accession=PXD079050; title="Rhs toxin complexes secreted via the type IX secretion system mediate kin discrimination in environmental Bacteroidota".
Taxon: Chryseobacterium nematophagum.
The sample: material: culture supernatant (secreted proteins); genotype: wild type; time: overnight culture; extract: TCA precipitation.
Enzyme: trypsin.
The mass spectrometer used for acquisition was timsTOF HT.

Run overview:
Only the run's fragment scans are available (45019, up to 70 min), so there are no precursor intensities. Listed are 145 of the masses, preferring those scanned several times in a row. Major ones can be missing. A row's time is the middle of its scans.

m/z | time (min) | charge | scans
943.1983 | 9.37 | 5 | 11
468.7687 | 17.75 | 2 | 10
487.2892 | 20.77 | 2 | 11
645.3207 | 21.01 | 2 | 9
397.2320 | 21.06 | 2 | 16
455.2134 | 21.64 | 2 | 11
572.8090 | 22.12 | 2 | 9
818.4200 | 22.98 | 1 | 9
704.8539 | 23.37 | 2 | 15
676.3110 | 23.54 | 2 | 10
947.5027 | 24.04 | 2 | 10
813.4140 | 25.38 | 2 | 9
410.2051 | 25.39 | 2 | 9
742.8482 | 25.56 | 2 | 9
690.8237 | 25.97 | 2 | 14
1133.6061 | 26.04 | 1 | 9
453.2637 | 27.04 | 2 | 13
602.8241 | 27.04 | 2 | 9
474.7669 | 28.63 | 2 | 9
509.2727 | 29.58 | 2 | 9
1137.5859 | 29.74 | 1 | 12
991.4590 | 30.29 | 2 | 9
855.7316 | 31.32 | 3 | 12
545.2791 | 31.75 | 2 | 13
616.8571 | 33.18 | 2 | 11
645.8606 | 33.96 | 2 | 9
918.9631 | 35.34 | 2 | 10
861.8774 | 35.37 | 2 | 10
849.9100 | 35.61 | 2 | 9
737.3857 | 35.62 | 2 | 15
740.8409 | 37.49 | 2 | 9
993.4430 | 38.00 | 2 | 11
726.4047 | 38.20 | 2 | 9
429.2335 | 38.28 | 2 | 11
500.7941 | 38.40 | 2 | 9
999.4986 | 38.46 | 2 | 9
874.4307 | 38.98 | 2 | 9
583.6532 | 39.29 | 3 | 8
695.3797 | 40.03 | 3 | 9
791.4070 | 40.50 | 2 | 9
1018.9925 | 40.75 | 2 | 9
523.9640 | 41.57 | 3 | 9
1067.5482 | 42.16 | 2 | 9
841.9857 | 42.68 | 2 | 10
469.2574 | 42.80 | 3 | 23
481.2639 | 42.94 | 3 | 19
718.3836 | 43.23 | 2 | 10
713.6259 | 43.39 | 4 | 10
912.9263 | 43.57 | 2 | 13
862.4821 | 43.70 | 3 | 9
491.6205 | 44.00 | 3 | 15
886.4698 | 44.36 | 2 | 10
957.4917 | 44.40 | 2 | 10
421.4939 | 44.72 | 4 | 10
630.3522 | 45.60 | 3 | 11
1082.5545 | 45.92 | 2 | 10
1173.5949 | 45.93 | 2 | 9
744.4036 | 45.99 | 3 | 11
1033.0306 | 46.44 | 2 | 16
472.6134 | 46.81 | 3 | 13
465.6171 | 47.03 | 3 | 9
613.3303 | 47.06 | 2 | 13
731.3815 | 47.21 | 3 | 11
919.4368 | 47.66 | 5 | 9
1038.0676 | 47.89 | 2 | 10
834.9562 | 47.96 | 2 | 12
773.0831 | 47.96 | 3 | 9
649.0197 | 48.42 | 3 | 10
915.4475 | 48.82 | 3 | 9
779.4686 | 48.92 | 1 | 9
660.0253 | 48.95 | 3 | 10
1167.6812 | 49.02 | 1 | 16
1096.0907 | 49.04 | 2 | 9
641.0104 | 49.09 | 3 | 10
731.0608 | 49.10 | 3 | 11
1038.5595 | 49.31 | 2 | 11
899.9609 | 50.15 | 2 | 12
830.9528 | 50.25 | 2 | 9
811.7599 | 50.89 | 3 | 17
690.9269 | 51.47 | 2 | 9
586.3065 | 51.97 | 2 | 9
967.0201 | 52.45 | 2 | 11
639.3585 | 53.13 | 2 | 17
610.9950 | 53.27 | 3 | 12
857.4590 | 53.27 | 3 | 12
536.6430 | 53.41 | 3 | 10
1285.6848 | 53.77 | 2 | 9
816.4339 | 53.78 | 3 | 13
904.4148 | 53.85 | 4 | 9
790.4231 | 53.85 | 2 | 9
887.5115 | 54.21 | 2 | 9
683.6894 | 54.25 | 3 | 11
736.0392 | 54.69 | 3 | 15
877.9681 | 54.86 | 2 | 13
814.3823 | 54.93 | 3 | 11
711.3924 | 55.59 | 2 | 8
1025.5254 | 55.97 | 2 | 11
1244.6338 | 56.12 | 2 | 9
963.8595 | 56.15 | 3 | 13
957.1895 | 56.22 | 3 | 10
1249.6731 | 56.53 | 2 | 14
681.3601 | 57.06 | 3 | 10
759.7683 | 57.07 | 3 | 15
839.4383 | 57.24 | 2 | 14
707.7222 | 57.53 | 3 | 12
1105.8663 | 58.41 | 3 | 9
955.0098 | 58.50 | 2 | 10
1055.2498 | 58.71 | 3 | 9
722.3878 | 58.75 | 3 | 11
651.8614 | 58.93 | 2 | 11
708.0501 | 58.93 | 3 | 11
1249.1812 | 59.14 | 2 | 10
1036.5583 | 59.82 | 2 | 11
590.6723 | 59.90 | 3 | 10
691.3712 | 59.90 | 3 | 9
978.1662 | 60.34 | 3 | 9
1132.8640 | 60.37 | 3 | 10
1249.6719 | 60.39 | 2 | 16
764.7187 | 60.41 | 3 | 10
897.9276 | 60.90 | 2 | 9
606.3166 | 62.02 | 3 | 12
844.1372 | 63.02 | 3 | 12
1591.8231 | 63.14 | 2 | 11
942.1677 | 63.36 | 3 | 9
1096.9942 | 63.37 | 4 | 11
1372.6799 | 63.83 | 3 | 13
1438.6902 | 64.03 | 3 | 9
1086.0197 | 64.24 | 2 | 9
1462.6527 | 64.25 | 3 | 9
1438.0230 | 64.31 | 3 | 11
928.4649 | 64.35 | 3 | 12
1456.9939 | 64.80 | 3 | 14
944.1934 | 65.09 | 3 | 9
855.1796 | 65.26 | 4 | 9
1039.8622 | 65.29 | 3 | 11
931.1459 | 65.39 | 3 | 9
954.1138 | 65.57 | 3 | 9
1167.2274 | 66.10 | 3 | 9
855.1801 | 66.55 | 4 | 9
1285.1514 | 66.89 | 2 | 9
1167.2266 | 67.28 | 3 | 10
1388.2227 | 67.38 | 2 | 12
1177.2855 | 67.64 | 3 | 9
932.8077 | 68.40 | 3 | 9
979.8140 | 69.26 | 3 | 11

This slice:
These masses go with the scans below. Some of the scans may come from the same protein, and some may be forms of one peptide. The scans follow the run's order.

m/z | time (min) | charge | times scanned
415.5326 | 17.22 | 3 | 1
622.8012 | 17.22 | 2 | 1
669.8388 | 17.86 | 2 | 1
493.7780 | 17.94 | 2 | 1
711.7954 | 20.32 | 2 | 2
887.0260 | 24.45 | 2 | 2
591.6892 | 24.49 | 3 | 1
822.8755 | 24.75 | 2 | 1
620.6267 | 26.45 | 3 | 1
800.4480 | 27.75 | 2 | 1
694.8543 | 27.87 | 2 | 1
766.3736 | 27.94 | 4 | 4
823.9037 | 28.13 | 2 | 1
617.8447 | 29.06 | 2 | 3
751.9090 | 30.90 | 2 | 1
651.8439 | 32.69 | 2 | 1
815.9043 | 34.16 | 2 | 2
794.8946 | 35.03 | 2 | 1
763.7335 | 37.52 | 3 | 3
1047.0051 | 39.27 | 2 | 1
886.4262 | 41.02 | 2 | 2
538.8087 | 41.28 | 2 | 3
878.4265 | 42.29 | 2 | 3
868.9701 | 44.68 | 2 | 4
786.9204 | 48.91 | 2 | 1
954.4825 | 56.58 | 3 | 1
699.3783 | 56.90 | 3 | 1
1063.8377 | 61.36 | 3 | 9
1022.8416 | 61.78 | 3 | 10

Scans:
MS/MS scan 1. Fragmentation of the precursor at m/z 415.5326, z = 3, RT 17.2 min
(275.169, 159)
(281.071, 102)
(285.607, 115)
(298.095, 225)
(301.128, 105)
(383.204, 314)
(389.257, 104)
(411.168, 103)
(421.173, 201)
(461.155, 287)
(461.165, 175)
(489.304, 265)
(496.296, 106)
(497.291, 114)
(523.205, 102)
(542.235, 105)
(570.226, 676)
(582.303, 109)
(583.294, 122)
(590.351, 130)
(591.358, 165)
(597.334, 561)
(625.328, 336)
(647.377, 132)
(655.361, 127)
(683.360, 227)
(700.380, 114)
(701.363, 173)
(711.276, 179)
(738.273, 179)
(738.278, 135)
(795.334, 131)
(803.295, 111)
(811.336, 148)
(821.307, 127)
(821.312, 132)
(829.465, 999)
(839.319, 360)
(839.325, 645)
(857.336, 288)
Fragment annotation:
y3 +AGK 275.17
y5 +TI 489.30
y6 +T 590.35
y7 +G 647.38
b2 +C(cam)H 298.10
b3 +Y 461.17
b7 857.34
b6-H2O 738.28
b7-H2O 839.33
Best match: C(cam)HYHGTTIAGK 0.99
From: Peptidyl-prolyl cis-trans isomerase (D1631_15770, A0A3M7TJ13)

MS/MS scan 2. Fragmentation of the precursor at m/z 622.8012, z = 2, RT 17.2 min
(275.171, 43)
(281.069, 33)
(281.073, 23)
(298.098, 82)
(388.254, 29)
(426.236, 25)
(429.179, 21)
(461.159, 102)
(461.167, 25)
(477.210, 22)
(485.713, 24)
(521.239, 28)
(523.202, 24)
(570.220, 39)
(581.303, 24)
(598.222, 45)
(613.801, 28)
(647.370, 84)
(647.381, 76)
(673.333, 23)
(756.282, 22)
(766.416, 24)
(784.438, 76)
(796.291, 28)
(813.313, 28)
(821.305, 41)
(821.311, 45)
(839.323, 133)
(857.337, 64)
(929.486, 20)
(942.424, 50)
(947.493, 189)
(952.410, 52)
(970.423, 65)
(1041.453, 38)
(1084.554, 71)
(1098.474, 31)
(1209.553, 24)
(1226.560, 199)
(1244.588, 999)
Same neutral mass as scan 1, in a different charge state and at about the same time. The peaks in common include that scan's b2, b3, b7, y3 and y7.
Fragment annotation:
y3 +AGK 275.17
y4 +I 388.25
y7 +GTT 647.37
y8 +H 784.44
y9 +Y 947.49
y10 +H 1084.55
b2 +C(cam)H 298.10
b3 +Y 461.16
b4 +H 598.22
b6 +GT 756.28
b7 +T 857.34
b7 2+ 429.18
b8 +I 970.42
b8 2+ 485.71
b9 +A 1041.45
b9 2+ 521.24
b10 +G 1098.47
y8-H2O 766.42
y9-H2O 929.49
b7-H2O 839.32
b8-H2O 952.41
a4 570.22
a8 942.42
p-H2O 2+ 613.80
p 1244.59
Best match: C(cam)HYHGTTIAGK 0.99
From: Peptidyl-prolyl cis-trans isomerase (D1631_15770, A0A3M7TJ13)

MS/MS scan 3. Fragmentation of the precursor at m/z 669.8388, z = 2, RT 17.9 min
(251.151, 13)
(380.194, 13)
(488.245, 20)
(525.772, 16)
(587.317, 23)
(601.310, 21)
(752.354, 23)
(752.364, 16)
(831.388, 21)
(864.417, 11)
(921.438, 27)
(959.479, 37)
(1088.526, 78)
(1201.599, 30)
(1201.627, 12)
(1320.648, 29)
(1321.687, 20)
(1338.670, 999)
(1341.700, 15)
Fragment annotation:
b5 488.25
b8 +DVE 831.39
p 1338.67
Best match: YLPGGDVEYIGR 0.55
From: Amino acid adenylation domain-containing protein (D1632_11530, A0A3M7L8C8), if the peptide is right

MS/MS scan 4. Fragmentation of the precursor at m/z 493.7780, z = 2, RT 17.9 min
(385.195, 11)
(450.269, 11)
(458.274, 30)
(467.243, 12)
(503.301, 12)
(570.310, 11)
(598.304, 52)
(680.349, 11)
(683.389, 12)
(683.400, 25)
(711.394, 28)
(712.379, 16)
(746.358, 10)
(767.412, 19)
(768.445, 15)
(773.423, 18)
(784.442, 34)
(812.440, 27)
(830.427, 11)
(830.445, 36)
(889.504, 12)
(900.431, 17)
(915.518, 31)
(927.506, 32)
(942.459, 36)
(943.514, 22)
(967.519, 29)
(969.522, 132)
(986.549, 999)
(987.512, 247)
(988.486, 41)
Fragment annotation:
y4 503.30
y7 +NGV 773.42
y8 +G 830.45
b4 385.20
b6 +VN 598.30
b7 +I 711.39
b8 +T 812.44
b5-NH3 467.24
a6 570.31
a7 683.40
a8 784.44
p 986.55
Best match: RGNGVNITR 0.90
From: Protein glutaminase domain-containing protein (D1632_06085, A0A3M7LCN2)

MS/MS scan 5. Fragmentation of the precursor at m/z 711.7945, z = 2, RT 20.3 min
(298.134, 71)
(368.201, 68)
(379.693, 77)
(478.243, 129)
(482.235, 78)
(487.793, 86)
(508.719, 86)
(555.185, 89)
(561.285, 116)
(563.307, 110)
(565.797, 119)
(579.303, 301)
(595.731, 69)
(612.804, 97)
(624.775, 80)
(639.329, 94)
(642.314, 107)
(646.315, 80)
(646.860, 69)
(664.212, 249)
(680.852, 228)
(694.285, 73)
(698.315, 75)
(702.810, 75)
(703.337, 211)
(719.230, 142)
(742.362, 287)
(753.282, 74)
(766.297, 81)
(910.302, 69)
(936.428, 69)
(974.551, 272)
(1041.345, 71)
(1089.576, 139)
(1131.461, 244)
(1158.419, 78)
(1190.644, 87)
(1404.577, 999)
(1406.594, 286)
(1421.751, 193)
Fragment annotation:
y4 478.24
y5 +T 579.30
y6 +Y 742.36
y8 2+ +NC(cam) 508.72
y9 +D 1131.46
y5-H2O 561.29
b5-NH3 664.21
b9-NH3 1158.42
Best match: QYDNC(cam)YTETTK 0.99
From: Protein glutaminase domain-containing protein (D1632_06085, A0A3M7LCN2)

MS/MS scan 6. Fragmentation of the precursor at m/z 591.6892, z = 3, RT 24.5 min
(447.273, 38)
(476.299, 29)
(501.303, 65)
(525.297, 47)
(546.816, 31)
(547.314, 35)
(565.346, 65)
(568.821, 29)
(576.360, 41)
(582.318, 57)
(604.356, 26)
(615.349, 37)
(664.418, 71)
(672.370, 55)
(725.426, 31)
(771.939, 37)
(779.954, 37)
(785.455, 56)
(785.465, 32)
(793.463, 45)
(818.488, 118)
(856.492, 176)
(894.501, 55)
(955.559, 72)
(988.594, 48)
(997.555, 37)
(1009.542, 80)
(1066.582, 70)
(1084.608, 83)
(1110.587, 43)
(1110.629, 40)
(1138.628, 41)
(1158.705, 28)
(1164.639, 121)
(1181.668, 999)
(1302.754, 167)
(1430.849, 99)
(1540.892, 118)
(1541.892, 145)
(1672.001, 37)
Fragment annotation:
y4 501.30
y5 +N 615.35
y6 +G 672.37
y7 +L 785.46
y8 +A 856.49
y9 +V 955.56
y10 2+ +H 546.82
y12 +PI 1302.75
y13 +K 1430.85
y14 2+ +Q 779.95
y15 +I 1672.00
b7 818.49
b9 +VA 988.59
b11 +LG 1158.71
y14-H2O 1540.89
y14-NH3 1541.89
PIHV internal 447.27
KPIH internal 476.30
y10 2+ isotope 547.31
Best match: TIQKPIHVALGNPEKK 0.99
From: DUF6759 domain-containing protein (D1632_17920, A0A3M7L626)

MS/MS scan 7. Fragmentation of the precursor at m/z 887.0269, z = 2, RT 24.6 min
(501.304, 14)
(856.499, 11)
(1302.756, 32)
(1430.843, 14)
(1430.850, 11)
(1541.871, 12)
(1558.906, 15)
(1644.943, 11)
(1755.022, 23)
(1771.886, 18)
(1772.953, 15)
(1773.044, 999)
Same neutral mass as scan 6, in a different charge state and at about the same time. The peaks in common include scan 6's y4, y12 and y13.
Fragment annotation:
y4 501.30
y12 1302.76
y13 +K 1430.85
y14 +Q 1558.91
y14-NH3 1541.87
p 1773.04
Best match: TIQKPIHVALGNPEKK 0.90
From: DUF6759 domain-containing protein (D1632_17920, A0A3M7L626)

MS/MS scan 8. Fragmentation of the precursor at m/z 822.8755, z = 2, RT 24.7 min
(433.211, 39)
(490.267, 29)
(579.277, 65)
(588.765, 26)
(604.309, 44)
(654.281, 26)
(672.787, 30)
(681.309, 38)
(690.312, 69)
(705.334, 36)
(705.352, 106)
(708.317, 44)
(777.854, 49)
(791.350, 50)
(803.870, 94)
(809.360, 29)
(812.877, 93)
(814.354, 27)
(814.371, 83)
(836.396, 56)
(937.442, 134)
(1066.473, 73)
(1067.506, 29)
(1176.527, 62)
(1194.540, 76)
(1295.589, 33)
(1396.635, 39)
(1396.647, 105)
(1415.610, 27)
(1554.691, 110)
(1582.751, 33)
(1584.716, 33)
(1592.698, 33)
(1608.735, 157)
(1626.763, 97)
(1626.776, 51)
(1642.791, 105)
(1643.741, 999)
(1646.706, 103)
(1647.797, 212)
Fragment annotation:
y5 490.27
y6 +N 604.31
y7 +T 705.35
y8 +M 836.40
y9 +T 937.44
y10 +E 1066.47
y11 +Q 1194.54
y12 +T 1295.59
y13 +T 1396.64
b5 579.28
b6 +E 708.32
b7 +T 809.36
y11-H2O 1176.53
y11-H2O 2+ 588.77
b4-H2O 433.21
b6-H2O 690.31
b7-H2O 791.35
p-NH3 2+ 814.37
Best match: TFTTQETMTNANSAK 0.99
From: Glucose-6-phosphate isomerase (pgi, A0A3M7LCY7)

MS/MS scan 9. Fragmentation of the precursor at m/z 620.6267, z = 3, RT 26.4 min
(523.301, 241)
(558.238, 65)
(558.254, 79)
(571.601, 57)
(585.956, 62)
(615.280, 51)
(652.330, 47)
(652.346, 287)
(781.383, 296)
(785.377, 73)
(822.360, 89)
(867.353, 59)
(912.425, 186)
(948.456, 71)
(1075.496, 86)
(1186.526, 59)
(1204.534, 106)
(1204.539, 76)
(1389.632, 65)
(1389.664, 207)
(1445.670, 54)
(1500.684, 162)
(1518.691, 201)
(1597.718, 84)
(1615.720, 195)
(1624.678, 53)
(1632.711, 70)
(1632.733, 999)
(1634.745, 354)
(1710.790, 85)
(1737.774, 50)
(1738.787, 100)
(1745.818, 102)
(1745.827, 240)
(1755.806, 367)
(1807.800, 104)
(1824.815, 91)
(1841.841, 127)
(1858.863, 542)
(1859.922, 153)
Fragment annotation:
y4 523.30
y5 +E 652.35
y6 +E 781.38
y7 +M 912.43
y8 +Y 1075.50
y9 +E 1204.53
y11 +GK 1389.63
y12 +E 1518.69
y13 +N 1632.73
y14 +L 1745.82
b7 785.38
b8 +Y 948.46
y9-H2O 1186.53
y12-H2O 1500.68
y13-NH3 1615.72
Best match: NLNEGKEYMEEYGKR 0.99
From: Peptidyl-prolyl cis-trans isomerase (D1631_15770, A0A3M7TJ13)

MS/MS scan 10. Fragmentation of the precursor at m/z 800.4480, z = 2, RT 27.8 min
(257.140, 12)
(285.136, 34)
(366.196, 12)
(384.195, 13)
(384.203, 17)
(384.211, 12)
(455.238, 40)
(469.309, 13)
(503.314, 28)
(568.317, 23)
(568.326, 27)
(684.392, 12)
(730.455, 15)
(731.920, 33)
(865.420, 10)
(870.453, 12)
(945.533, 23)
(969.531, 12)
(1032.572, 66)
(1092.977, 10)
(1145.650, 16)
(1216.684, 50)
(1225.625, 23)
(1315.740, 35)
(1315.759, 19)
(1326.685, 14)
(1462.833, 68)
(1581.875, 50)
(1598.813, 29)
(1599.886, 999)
Fragment annotation:
y4 503.31
y6 +VQ 730.46
y8 +TN 945.53
y9 +S 1032.57
y10 +L 1145.65
y11 +A 1216.68
y12 +V 1315.76
y13 +F 1462.83
y13 2+ 731.92
b2 +HF 285.14
b3 +V 384.20
b4 +A 455.24
b5 +L 568.33
b8 +STN 870.45
b9 +V 969.53
b3-H2O 366.20
a2 257.14
p 1599.89
Best match: HFVALSTNVQEVKK 0.99
From: Glucose-6-phosphate isomerase (pgi, A0A3M7LCY7)

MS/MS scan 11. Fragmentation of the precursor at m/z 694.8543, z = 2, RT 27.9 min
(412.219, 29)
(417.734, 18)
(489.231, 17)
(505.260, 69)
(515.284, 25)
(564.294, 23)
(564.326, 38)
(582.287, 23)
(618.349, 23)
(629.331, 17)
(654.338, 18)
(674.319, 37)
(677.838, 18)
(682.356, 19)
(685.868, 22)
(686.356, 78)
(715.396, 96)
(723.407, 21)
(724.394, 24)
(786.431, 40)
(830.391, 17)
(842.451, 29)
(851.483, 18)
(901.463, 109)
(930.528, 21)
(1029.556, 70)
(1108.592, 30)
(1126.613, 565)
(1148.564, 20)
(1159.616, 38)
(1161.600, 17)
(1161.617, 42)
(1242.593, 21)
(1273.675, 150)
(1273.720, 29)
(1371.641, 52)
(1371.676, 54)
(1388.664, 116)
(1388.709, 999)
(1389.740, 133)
Fragment annotation:
y4 505.26
y5 +I 618.35
y6 +P 715.40
y7 +A 786.43
y8 +D 901.46
y9 +K 1029.56
y9 2+ 515.28
y10 +P 1126.61
y11 +F 1273.68
b6 674.32
b11 1242.59
y10-H2O 1108.59
p-NH3 2+ 686.36
p 1388.71
PKDA internal 412.22
Best match: DFPKDAPITQEK 0.99
From: Insulinase family protein (D1631_15235, A0A3M7THZ9)

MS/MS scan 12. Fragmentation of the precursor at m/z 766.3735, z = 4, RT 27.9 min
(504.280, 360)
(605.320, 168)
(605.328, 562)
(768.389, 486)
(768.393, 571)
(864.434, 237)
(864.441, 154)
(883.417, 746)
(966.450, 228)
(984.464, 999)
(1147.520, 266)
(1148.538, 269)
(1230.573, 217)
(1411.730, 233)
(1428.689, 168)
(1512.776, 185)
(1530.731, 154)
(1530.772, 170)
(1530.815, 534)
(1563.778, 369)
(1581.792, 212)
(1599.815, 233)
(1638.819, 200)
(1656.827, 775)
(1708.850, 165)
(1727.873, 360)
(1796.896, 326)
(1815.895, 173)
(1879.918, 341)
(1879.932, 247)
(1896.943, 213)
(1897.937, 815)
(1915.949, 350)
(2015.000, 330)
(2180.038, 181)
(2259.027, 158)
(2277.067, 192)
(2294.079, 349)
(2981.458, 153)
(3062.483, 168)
Fragment annotation: no ion series assigned
Best match: no confident match

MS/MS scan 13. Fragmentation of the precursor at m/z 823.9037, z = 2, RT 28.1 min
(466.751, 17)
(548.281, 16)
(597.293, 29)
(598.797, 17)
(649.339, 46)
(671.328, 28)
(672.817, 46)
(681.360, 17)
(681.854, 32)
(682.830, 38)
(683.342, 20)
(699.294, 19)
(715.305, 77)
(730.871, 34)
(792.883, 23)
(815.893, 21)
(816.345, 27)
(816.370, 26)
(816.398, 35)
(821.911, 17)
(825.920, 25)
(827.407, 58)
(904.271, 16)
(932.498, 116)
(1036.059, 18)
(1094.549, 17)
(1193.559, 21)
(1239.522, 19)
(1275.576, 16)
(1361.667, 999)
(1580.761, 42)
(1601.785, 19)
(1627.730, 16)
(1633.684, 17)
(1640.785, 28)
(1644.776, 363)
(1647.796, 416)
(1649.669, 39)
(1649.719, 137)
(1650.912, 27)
Fragment annotation:
y8 932.50
y8 2+ 466.75
y10 2+ +NM(ox) 597.29
y12 +PA 1361.67
y13 2+ +V 730.87
b7 715.31
y12-NH3 2+ 672.82
Best match: DAVPANM(ox)PYQQVAAR 0.90
From: OmpA family protein (D1632_16270, A0A3M7L7G0)

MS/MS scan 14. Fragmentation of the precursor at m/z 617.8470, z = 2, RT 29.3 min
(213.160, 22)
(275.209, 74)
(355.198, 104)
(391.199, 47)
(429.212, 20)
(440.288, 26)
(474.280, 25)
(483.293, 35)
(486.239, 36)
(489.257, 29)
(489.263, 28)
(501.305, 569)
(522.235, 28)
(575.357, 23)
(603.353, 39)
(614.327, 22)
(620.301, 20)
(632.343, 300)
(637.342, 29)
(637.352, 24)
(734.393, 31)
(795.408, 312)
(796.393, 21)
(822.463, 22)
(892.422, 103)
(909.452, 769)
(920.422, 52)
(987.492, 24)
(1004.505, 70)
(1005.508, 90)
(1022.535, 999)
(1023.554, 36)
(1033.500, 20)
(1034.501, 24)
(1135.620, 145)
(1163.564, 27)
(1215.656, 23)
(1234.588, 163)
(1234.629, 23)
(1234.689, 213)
Fragment annotation:
y2 +KK 275.21
y4 +PE 501.31
y5 +M 632.34
y6 +Y 795.41
y7 +N 909.45
y8 +I 1022.54
y9 +I 1135.62
b2 +VI 213.16
b4 +IN 440.29
b5 +Y 603.35
b6 +M 734.39
y4-H2O 483.29
y7-NH3 892.42
y8-NH3 1005.51
a5 575.36
p 1234.69
PEK internal 355.20
INY internal 391.20
MPEK internal 486.24
Best match: VIINYMPEKK 0.99
From: Insulinase family protein (D1631_15235, A0A3M7THZ9)

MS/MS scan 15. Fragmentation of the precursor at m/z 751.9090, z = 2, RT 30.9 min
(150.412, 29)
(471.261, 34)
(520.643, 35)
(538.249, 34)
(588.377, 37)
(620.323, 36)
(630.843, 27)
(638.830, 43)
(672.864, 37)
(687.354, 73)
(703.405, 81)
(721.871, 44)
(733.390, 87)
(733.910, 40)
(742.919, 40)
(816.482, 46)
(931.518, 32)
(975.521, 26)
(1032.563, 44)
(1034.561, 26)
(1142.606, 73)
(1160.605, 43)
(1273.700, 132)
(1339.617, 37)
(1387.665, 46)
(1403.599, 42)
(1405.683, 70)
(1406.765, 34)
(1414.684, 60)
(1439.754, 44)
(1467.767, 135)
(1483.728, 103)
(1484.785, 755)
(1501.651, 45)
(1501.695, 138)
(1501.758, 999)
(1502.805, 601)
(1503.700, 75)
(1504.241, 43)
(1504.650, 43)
Fragment annotation:
y5 588.38
y6 +D 703.41
y7 +I 816.48
y8 +D 931.52
y9 +T 1032.56
y10 +Q 1160.61
y11 +L 1273.70
b4 471.26
y10-H2O 1142.61
p-H2O 2+ 742.92
Best match: QTLQTDIDAEIKK 0.90
From: Insulinase family protein (D1631_15235, A0A3M7THZ9)

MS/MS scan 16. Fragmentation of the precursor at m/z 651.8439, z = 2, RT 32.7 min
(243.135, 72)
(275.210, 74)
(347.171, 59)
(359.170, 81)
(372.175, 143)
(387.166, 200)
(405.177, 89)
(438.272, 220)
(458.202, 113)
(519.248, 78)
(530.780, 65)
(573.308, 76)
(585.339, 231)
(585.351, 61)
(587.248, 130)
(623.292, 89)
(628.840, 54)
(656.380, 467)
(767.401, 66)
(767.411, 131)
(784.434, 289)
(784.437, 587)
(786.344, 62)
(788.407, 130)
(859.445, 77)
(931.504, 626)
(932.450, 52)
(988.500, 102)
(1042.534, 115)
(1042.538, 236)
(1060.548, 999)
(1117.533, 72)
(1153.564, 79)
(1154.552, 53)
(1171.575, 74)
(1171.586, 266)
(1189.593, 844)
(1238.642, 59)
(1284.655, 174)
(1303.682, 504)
Fragment annotation:
y2 +KK 275.21
y3 +Y 438.27
y4 +F 585.34
y5 +A 656.38
y6 +Q 784.44
y7 +F 931.50
y8 +E 1060.55
y8 2+ 530.78
y9 +E 1189.59
b2 +LE 243.14
b3 +E 372.18
b4 +F 519.25
y6-NH3 767.41
y8-H2O 1042.53
y9-H2O 1171.58
FQA internal 347.17
EFQ-H2O internal 387.17
EFQ internal 405.18
Best match: LEEFQAFYKK 0.99
From: Insulinase family protein (D1631_15235, A0A3M7THZ9)

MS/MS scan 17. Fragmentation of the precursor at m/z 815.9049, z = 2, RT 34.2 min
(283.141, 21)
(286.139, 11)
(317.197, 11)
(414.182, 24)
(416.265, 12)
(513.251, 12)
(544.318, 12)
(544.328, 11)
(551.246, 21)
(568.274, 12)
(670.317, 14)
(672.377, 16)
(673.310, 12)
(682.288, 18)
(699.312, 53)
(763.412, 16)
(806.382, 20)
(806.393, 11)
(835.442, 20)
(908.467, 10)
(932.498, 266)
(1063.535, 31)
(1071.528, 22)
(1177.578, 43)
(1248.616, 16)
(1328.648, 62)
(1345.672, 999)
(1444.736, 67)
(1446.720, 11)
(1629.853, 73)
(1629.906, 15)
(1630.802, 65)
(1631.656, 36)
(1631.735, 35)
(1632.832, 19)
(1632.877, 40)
Compared with scan 13, this peptide measures about 16.00 Da lighter. Recurring here: scan 13's y8. Moved by the same mass: scan 13's b7 to 699.31, y12 to 1345.67.
Fragment annotation:
y3 +AAR 317.20
y4 +V 416.27
y5 +Q 544.32
y6 +Q 672.38
y7 +Y 835.44
y8 +P 932.50
y9 +M 1063.54
y10 +N 1177.58
y11 +A 1248.62
y12 +P 1345.67
y13 +V 1444.74
b3 +DAV 286.14
b6 +PAN 568.27
b7 +M 699.31
y12-NH3 1328.65
b6-NH3 551.25
b7-NH3 682.29
p 1630.80
PAN internal 283.14
PANM internal 414.18
Best match: DAVPANMPYQQVAAR 0.99
From: OmpA family protein (D1632_16270, A0A3M7L7G0)

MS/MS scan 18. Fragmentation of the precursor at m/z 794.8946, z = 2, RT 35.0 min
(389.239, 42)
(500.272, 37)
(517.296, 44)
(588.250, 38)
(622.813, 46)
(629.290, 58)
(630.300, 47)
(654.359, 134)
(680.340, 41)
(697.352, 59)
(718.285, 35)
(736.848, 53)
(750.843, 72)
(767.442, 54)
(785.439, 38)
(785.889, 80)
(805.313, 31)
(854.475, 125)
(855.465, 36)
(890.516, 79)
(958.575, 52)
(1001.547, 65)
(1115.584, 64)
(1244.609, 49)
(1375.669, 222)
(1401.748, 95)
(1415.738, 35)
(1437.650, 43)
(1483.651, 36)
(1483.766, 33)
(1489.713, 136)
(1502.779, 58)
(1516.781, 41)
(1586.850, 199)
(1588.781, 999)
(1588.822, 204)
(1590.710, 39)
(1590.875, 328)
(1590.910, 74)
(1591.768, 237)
Fragment annotation:
y3 +IEK 389.24
y4 +Q 517.30
y5 +H 654.36
y6 +L 767.44
y7 +S 854.48
y8 +F 1001.55
y9 +N 1115.58
y10 +E 1244.61
y10 2+ 622.81
y11 +M 1375.67
y12 +N 1489.71
b5 588.25
y4-NH3 500.27
y12-NH3 2+ 736.85
b6-NH3 718.29
b7-NH3 805.31
p-H2O 2+ 785.89
p 1588.78
Best match: VNMENFSLHQIEK 0.99
From: Glucose-1-phosphate thymidylyltransferase (D1631_18025, A0A3M7TKX2)

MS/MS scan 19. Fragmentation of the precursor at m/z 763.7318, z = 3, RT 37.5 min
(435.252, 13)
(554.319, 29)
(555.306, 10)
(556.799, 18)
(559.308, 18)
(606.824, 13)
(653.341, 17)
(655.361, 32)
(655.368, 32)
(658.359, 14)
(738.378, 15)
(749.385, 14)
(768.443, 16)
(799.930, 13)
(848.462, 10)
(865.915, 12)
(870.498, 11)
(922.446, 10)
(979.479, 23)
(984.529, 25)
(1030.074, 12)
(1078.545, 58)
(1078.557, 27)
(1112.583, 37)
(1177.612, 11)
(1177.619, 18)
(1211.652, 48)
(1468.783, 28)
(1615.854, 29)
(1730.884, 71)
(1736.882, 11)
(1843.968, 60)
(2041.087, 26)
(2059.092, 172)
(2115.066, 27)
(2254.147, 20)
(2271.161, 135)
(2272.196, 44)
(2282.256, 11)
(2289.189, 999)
Fragment annotation: no ion series assigned
Best match: not identified

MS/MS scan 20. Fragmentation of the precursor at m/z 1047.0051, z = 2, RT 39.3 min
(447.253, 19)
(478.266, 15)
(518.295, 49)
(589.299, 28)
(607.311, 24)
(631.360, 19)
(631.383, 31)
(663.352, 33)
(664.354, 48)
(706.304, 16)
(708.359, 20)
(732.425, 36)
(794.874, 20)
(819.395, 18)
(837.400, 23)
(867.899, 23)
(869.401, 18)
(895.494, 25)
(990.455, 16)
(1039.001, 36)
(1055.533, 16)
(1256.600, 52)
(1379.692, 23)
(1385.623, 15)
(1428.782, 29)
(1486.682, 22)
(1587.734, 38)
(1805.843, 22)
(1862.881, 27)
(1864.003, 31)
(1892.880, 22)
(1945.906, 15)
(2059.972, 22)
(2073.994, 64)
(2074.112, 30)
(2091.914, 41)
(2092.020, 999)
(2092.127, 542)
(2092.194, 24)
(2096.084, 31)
Fragment annotation:
y4 447.25
y5 +A 518.30
y6 +L 631.38
y7 +T 732.43
y8 +Y 895.49
y9 +C(cam) 1055.53
y11 +SN 1256.60
y12 +E 1385.62
y13 +T 1486.68
y14 +T 1587.73
y15 2+ +F 867.90
y16 +A 1805.84
y17 +S 1892.88
y18 2+ +S 990.46
b6 607.31
b7 +T 708.36
b8 +E 837.40
b6-H2O 589.30
b8-H2O 819.40
Best match: ISSAFTTESNC(cam)YTLANVSK 0.99
From: Protein glutaminase domain-containing protein (D1632_06085, A0A3M7LCN2)

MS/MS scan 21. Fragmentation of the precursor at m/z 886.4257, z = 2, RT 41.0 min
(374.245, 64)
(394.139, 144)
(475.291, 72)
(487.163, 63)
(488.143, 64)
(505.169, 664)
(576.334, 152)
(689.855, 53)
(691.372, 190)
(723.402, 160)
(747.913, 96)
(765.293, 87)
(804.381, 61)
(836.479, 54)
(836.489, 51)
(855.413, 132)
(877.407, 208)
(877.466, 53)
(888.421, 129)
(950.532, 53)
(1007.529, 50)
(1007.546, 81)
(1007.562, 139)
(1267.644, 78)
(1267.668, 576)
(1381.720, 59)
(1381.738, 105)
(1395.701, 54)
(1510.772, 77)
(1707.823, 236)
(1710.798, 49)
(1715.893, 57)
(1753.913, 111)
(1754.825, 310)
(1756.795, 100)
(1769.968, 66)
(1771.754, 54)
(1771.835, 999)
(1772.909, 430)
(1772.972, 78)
Fragment annotation:
y3 +VQK 374.25
y4 +T 475.29
y5 +T 576.33
y6 +F 723.40
y7 +L 836.49
y8 +N 950.53
y9 +G 1007.55
y11 +PY 1267.67
y12 +Q 1395.70
b4 505.17
b6 +PY 765.29
y12-NH3 2+ 689.86
y14-NH3 2+ 804.38
b4-H2O 487.16
b4-NH3 488.14
p-H2O 2+ 877.41
p 1771.84
Best match: M(ox)DNQPYGNLFTTVQK 0.99
From: Insulinase family protein (D1631_15235, A0A3M7THZ9)

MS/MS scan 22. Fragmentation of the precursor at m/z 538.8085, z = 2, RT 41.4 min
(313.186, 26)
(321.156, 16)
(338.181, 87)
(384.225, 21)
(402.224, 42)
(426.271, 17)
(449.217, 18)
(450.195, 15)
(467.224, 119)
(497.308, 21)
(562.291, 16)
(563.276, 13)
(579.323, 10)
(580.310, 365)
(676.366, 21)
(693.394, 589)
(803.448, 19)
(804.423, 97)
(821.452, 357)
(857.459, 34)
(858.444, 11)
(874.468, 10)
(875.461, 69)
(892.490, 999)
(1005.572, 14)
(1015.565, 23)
Fragment annotation:
y2 +YR 338.18
b3 +VVN 313.19
b4 +L 426.27
y2-NH3 321.16
Best match: VVNLIEAYR 0.35; alternatively VVNLIAEYR 0.10
The order of two neighbouring residues is in doubt.
From: oxoglutarate dehydrogenase (succinyl-transferring) (D1632_12025, A0A3M7L816), if the peptide is right

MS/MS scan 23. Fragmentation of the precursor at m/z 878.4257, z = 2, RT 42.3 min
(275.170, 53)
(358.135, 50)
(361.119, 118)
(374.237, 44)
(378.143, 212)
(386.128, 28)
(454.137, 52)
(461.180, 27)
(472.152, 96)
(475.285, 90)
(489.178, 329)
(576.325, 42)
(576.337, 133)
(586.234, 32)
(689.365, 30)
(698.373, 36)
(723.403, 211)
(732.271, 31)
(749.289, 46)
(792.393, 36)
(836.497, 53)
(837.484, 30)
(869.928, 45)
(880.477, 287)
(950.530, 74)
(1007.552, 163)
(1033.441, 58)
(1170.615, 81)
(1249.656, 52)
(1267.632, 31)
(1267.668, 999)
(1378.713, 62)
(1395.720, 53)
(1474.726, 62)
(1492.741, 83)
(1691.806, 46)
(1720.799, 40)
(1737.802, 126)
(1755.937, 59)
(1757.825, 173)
Compared with scan 21, the neutral mass is about 16.00 Da lighter. Shared peaks include that scan's y4, y5, y6, y7, y8, y9, y11 and y12. Shifted by that mass: that scan's b4 to 489.18, b6 to 749.29.
Fragment annotation:
y2 +QK 275.17
y3 +V 374.24
y4 +T 475.29
y5 +T 576.34
y6 +F 723.40
y7 +L 836.50
y8 +N 950.53
y9 +G 1007.55
y10 +Y 1170.62
y11 +P 1267.67
y12 +Q 1395.72
y12 2+ 698.37
b3 +MDN 361.12
b4 +Q 489.18
b5 +P 586.23
b6 +Y 749.29
b9 +GNL 1033.44
y11-H2O 1249.66
y12-NH3 1378.71
y12-H2O 2+ 689.37
y13-NH3 1492.74
b4-NH3 472.15
b6-NH3 732.27
a4 461.18
DNQ internal 358.14
Best match: MDNQPYGNLFTTVQK 0.99
From: Insulinase family protein (D1631_15235, A0A3M7THZ9)

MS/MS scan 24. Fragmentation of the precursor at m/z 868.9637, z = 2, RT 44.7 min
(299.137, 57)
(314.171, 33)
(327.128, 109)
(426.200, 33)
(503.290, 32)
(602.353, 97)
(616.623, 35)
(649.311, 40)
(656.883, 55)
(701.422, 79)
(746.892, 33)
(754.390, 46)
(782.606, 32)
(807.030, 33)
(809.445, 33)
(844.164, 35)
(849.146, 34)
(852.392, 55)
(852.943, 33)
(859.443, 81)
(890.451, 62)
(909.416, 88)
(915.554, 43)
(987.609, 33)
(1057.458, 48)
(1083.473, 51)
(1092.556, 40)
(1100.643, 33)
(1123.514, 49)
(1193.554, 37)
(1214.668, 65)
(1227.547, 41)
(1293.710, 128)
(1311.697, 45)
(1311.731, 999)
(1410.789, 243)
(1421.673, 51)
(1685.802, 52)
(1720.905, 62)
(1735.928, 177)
Fragment annotation:
y5 503.29
y6 +V 602.35
y7 +V 701.42
y9 +TL 915.55
y11 +NA 1100.64
y12 +N 1214.67
y13 +P 1311.73
y14 +V 1410.79
b2 +YY 327.13
b3 +V 426.20
y13-H2O 1293.71
a2 299.14
Best match: YYVPNNATLVVAGDIK 0.99
From: Insulinase family protein (D1631_15235, A0A3M7THZ9)

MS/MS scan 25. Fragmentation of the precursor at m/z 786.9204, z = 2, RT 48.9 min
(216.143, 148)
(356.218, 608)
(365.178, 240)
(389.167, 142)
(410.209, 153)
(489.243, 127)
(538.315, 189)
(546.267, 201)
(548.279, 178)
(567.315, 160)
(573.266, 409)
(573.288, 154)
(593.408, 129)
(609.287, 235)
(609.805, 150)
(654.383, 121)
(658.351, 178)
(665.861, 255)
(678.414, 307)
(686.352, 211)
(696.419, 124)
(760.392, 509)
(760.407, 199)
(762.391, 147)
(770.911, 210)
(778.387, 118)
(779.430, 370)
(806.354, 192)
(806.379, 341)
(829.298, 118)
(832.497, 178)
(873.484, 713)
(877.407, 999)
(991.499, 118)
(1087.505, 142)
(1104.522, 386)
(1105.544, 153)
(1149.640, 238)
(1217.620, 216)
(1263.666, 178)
Fragment annotation:
y4 548.28
y6 +EE 806.38
y7 +A 877.41
y9 +NL 1104.52
y10 +L 1217.62
y11 2+ +L 665.86
b3 +ELL 356.22
b6 +LNL 696.42
y9-NH3 1087.51
b6-H2O 678.41
Best match: ELLLNLAEEC(cam)QLK 0.99
From: Glucose-6-phosphate isomerase (pgi, A0A3M7LCY7)

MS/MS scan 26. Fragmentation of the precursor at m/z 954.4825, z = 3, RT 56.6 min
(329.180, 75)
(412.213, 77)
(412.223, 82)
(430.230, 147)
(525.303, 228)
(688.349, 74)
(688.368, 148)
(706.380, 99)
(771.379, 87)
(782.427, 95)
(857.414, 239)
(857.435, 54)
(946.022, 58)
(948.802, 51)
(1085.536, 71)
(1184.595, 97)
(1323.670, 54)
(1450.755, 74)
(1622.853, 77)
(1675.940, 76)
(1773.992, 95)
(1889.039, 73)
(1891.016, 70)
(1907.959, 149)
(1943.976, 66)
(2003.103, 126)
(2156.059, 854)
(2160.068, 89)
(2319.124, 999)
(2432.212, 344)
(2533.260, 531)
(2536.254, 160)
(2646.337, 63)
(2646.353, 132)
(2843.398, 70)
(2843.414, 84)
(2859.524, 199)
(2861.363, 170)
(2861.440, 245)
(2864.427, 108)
Fragment annotation:
y7 771.38
y19 2156.06
y20 +Y 2319.12
y21 +I 2432.21
y22 +T 2533.26
y23 +I 2646.34
y23 2+ 1323.67
b3 +NTI 329.18
b4 +T 430.23
b6 +IY 706.38
b17 1943.98
b4-H2O 412.22
b5-H2O 525.30
b6-H2O 688.37
p-NH3 3+ 948.80
p 2861.44
Best match: NTITIYPNPAQNEFNIIFPTHTMGK 0.90
From: T9SS C-terminal target domain-containing protein (D1632_08930, A0A3M7LCC8)

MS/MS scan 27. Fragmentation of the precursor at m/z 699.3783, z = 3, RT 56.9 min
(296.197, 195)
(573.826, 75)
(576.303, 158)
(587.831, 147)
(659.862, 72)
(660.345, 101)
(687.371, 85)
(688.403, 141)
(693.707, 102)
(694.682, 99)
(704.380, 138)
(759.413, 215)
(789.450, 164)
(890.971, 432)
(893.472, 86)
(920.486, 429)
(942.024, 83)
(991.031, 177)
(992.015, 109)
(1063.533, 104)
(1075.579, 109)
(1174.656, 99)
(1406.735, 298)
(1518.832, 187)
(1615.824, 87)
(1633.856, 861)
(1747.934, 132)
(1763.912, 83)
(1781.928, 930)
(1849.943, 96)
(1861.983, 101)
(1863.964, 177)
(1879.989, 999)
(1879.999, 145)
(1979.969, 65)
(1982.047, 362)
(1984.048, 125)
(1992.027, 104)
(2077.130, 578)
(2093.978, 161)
Fragment annotation: no ion series assigned
Best match: not identified
Part of the spectrum fits: LTVFDISGKNVMTQNVTVK [z=3] - b5 576.30, y6 688.40, y7 789.45, y8 920.49, b10 1075.58, b13 1406.74, y14 1518.83, y15 1633.86, y17 1880.00

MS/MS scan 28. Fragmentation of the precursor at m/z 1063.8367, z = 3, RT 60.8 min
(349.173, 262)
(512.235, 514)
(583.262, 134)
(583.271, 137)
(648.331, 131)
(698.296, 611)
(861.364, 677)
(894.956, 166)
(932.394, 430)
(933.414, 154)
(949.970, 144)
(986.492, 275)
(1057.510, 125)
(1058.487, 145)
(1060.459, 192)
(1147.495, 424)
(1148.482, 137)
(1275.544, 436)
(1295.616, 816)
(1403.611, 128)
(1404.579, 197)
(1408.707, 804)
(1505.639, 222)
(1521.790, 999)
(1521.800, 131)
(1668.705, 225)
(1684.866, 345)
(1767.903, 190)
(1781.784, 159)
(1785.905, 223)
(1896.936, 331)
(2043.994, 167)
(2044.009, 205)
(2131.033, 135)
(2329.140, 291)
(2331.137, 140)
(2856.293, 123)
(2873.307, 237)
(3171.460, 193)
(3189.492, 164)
Fragment annotation: no ion series assigned
Best match: no confident match
Part of the spectrum fits: LTTPYGTFNTQAIIYTQGASQAYDAYDSK [z=3] - y3 349.17, y4 512.24, y5 583.27, y6 698.30, y7 861.36, y8 932.39, y9 1060.46, y10 1147.50, y12 1275.54, y13 1403.61, b13 1408.71, b14 1521.79, b15 1684.87, b16 1785.91

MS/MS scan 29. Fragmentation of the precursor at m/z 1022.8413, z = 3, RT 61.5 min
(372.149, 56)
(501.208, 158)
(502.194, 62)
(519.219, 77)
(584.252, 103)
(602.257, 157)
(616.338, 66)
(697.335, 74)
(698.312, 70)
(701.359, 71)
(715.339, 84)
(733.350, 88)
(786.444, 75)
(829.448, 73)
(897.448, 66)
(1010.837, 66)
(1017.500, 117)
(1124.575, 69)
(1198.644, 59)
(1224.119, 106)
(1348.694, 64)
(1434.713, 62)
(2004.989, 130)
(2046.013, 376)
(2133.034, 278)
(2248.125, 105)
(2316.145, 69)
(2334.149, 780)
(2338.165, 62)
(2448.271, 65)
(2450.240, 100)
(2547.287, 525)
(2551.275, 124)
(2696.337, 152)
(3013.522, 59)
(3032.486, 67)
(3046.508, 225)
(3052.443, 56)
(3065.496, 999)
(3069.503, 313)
Fragment annotation: no ion series assigned
Best match: not identified
Part of the spectrum fits: EAGNFTISLEGTEGLFSNGQAIYLYDKK [z=3] - b4 372.15, b5 519.22, b7 733.35, y6 829.45, y10 1198.64, y23 2547.29

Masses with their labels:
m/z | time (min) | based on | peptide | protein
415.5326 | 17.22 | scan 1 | C(cam)HYHGTTIAGK | Peptidyl-prolyl cis-trans isomerase (A0A3M7TJ13)
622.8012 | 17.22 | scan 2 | C(cam)HYHGTTIAGK | Peptidyl-prolyl cis-trans isomerase (A0A3M7TJ13)
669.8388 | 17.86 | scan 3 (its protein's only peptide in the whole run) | YLPGGDVEYIGR (uncertain) | Amino acid adenylation domain-containing protein (A0A3M7L8C8), if the peptide is right (rests on one peptide)
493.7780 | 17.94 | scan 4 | RGNGVNITR | Protein glutaminase domain-containing protein (A0A3M7LCN2)
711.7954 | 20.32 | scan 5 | QYDNC(cam)YTETTK | Protein glutaminase domain-containing protein (A0A3M7LCN2)
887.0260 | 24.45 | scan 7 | TIQKPIHVALGNPEKK | DUF6759 domain-containing protein (A0A3M7L626)
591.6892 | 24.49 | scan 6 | TIQKPIHVALGNPEKK | DUF6759 domain-containing protein (A0A3M7L626)
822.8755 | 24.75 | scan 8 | TFTTQETMTNANSAK | pgi
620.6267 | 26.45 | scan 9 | NLNEGKEYMEEYGKR | Peptidyl-prolyl cis-trans isomerase (A0A3M7TJ13)
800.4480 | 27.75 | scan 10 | HFVALSTNVQEVKK | pgi
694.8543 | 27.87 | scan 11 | DFPKDAPITQEK | Insulinase family protein (A0A3M7THZ9)
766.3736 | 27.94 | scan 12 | unknown | -
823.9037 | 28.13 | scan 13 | DAVPANM(ox)PYQQVAAR | OmpA family protein (A0A3M7L7G0)
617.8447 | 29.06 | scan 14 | VIINYMPEKK | Insulinase family protein (A0A3M7THZ9)
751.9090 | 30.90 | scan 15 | QTLQTDIDAEIKK | Insulinase family protein (A0A3M7THZ9)
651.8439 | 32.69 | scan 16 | LEEFQAFYKK | Insulinase family protein (A0A3M7THZ9)
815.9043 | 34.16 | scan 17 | DAVPANMPYQQVAAR | OmpA family protein (A0A3M7L7G0)
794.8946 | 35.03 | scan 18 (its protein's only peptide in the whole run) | VNMENFSLHQIEK | Glucose-1-phosphate thymidylyltransferase (A0A3M7TKX2) (rests on one peptide)
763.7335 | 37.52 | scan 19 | unknown | -
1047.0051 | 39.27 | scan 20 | ISSAFTTESNC(cam)YTLANVSK | Protein glutaminase domain-containing protein (A0A3M7LCN2)
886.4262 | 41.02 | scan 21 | M(ox)DNQPYGNLFTTVQK | Insulinase family protein (A0A3M7THZ9)
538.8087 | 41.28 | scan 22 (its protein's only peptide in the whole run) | VVNLIEAYR (only a guess) | oxoglutarate dehydrogenase (succinyl-transferring) (A0A3M7L816), if the peptide is right (rests on one peptide)
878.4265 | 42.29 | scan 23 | MDNQPYGNLFTTVQK | Insulinase family protein (A0A3M7THZ9)
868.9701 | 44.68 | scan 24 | YYVPNNATLVVAGDIK | Insulinase family protein (A0A3M7THZ9)
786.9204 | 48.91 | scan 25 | ELLLNLAEEC(cam)QLK | pgi
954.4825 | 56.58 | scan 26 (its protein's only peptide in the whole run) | NTITIYPNPAQNEFNIIFPTHTMGK | T9SS C-terminal target domain-containing protein (A0A3M7LCC8) (rests on one peptide)
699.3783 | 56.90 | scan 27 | unknown | -
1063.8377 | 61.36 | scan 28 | unknown | -
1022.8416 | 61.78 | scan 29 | unknown | -

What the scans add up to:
- Scans 1, 2 and 9: 2 peptides of Peptidyl-prolyl cis-trans isomerase (D1631_15770, A0A3M7TJ13). These scans cover residues 18-32 and 63-73 of its 144 residues.
- Scans 4, 5 and 20: 3 peptides of Protein glutaminase domain-containing protein (D1632_06085, A0A3M7LCN2). These scans cover residues 273-311 of its 321 residues.
- Scans 8, 10 and 25: 3 peptides of Glucose-6-phosphate isomerase (pgi, A0A3M7LCY7). These scans cover residues 63-75, 208-222 and 237-250 of its 546 residues.
- Scans 11, 14, 15, 16, 21, 23 and 24: 6 peptides of Insulinase family protein (D1631_15235, A0A3M7THZ9). These scans cover residues 154-168, 192-217, 241-252, 338-350 and 428-437 of its 437 residues.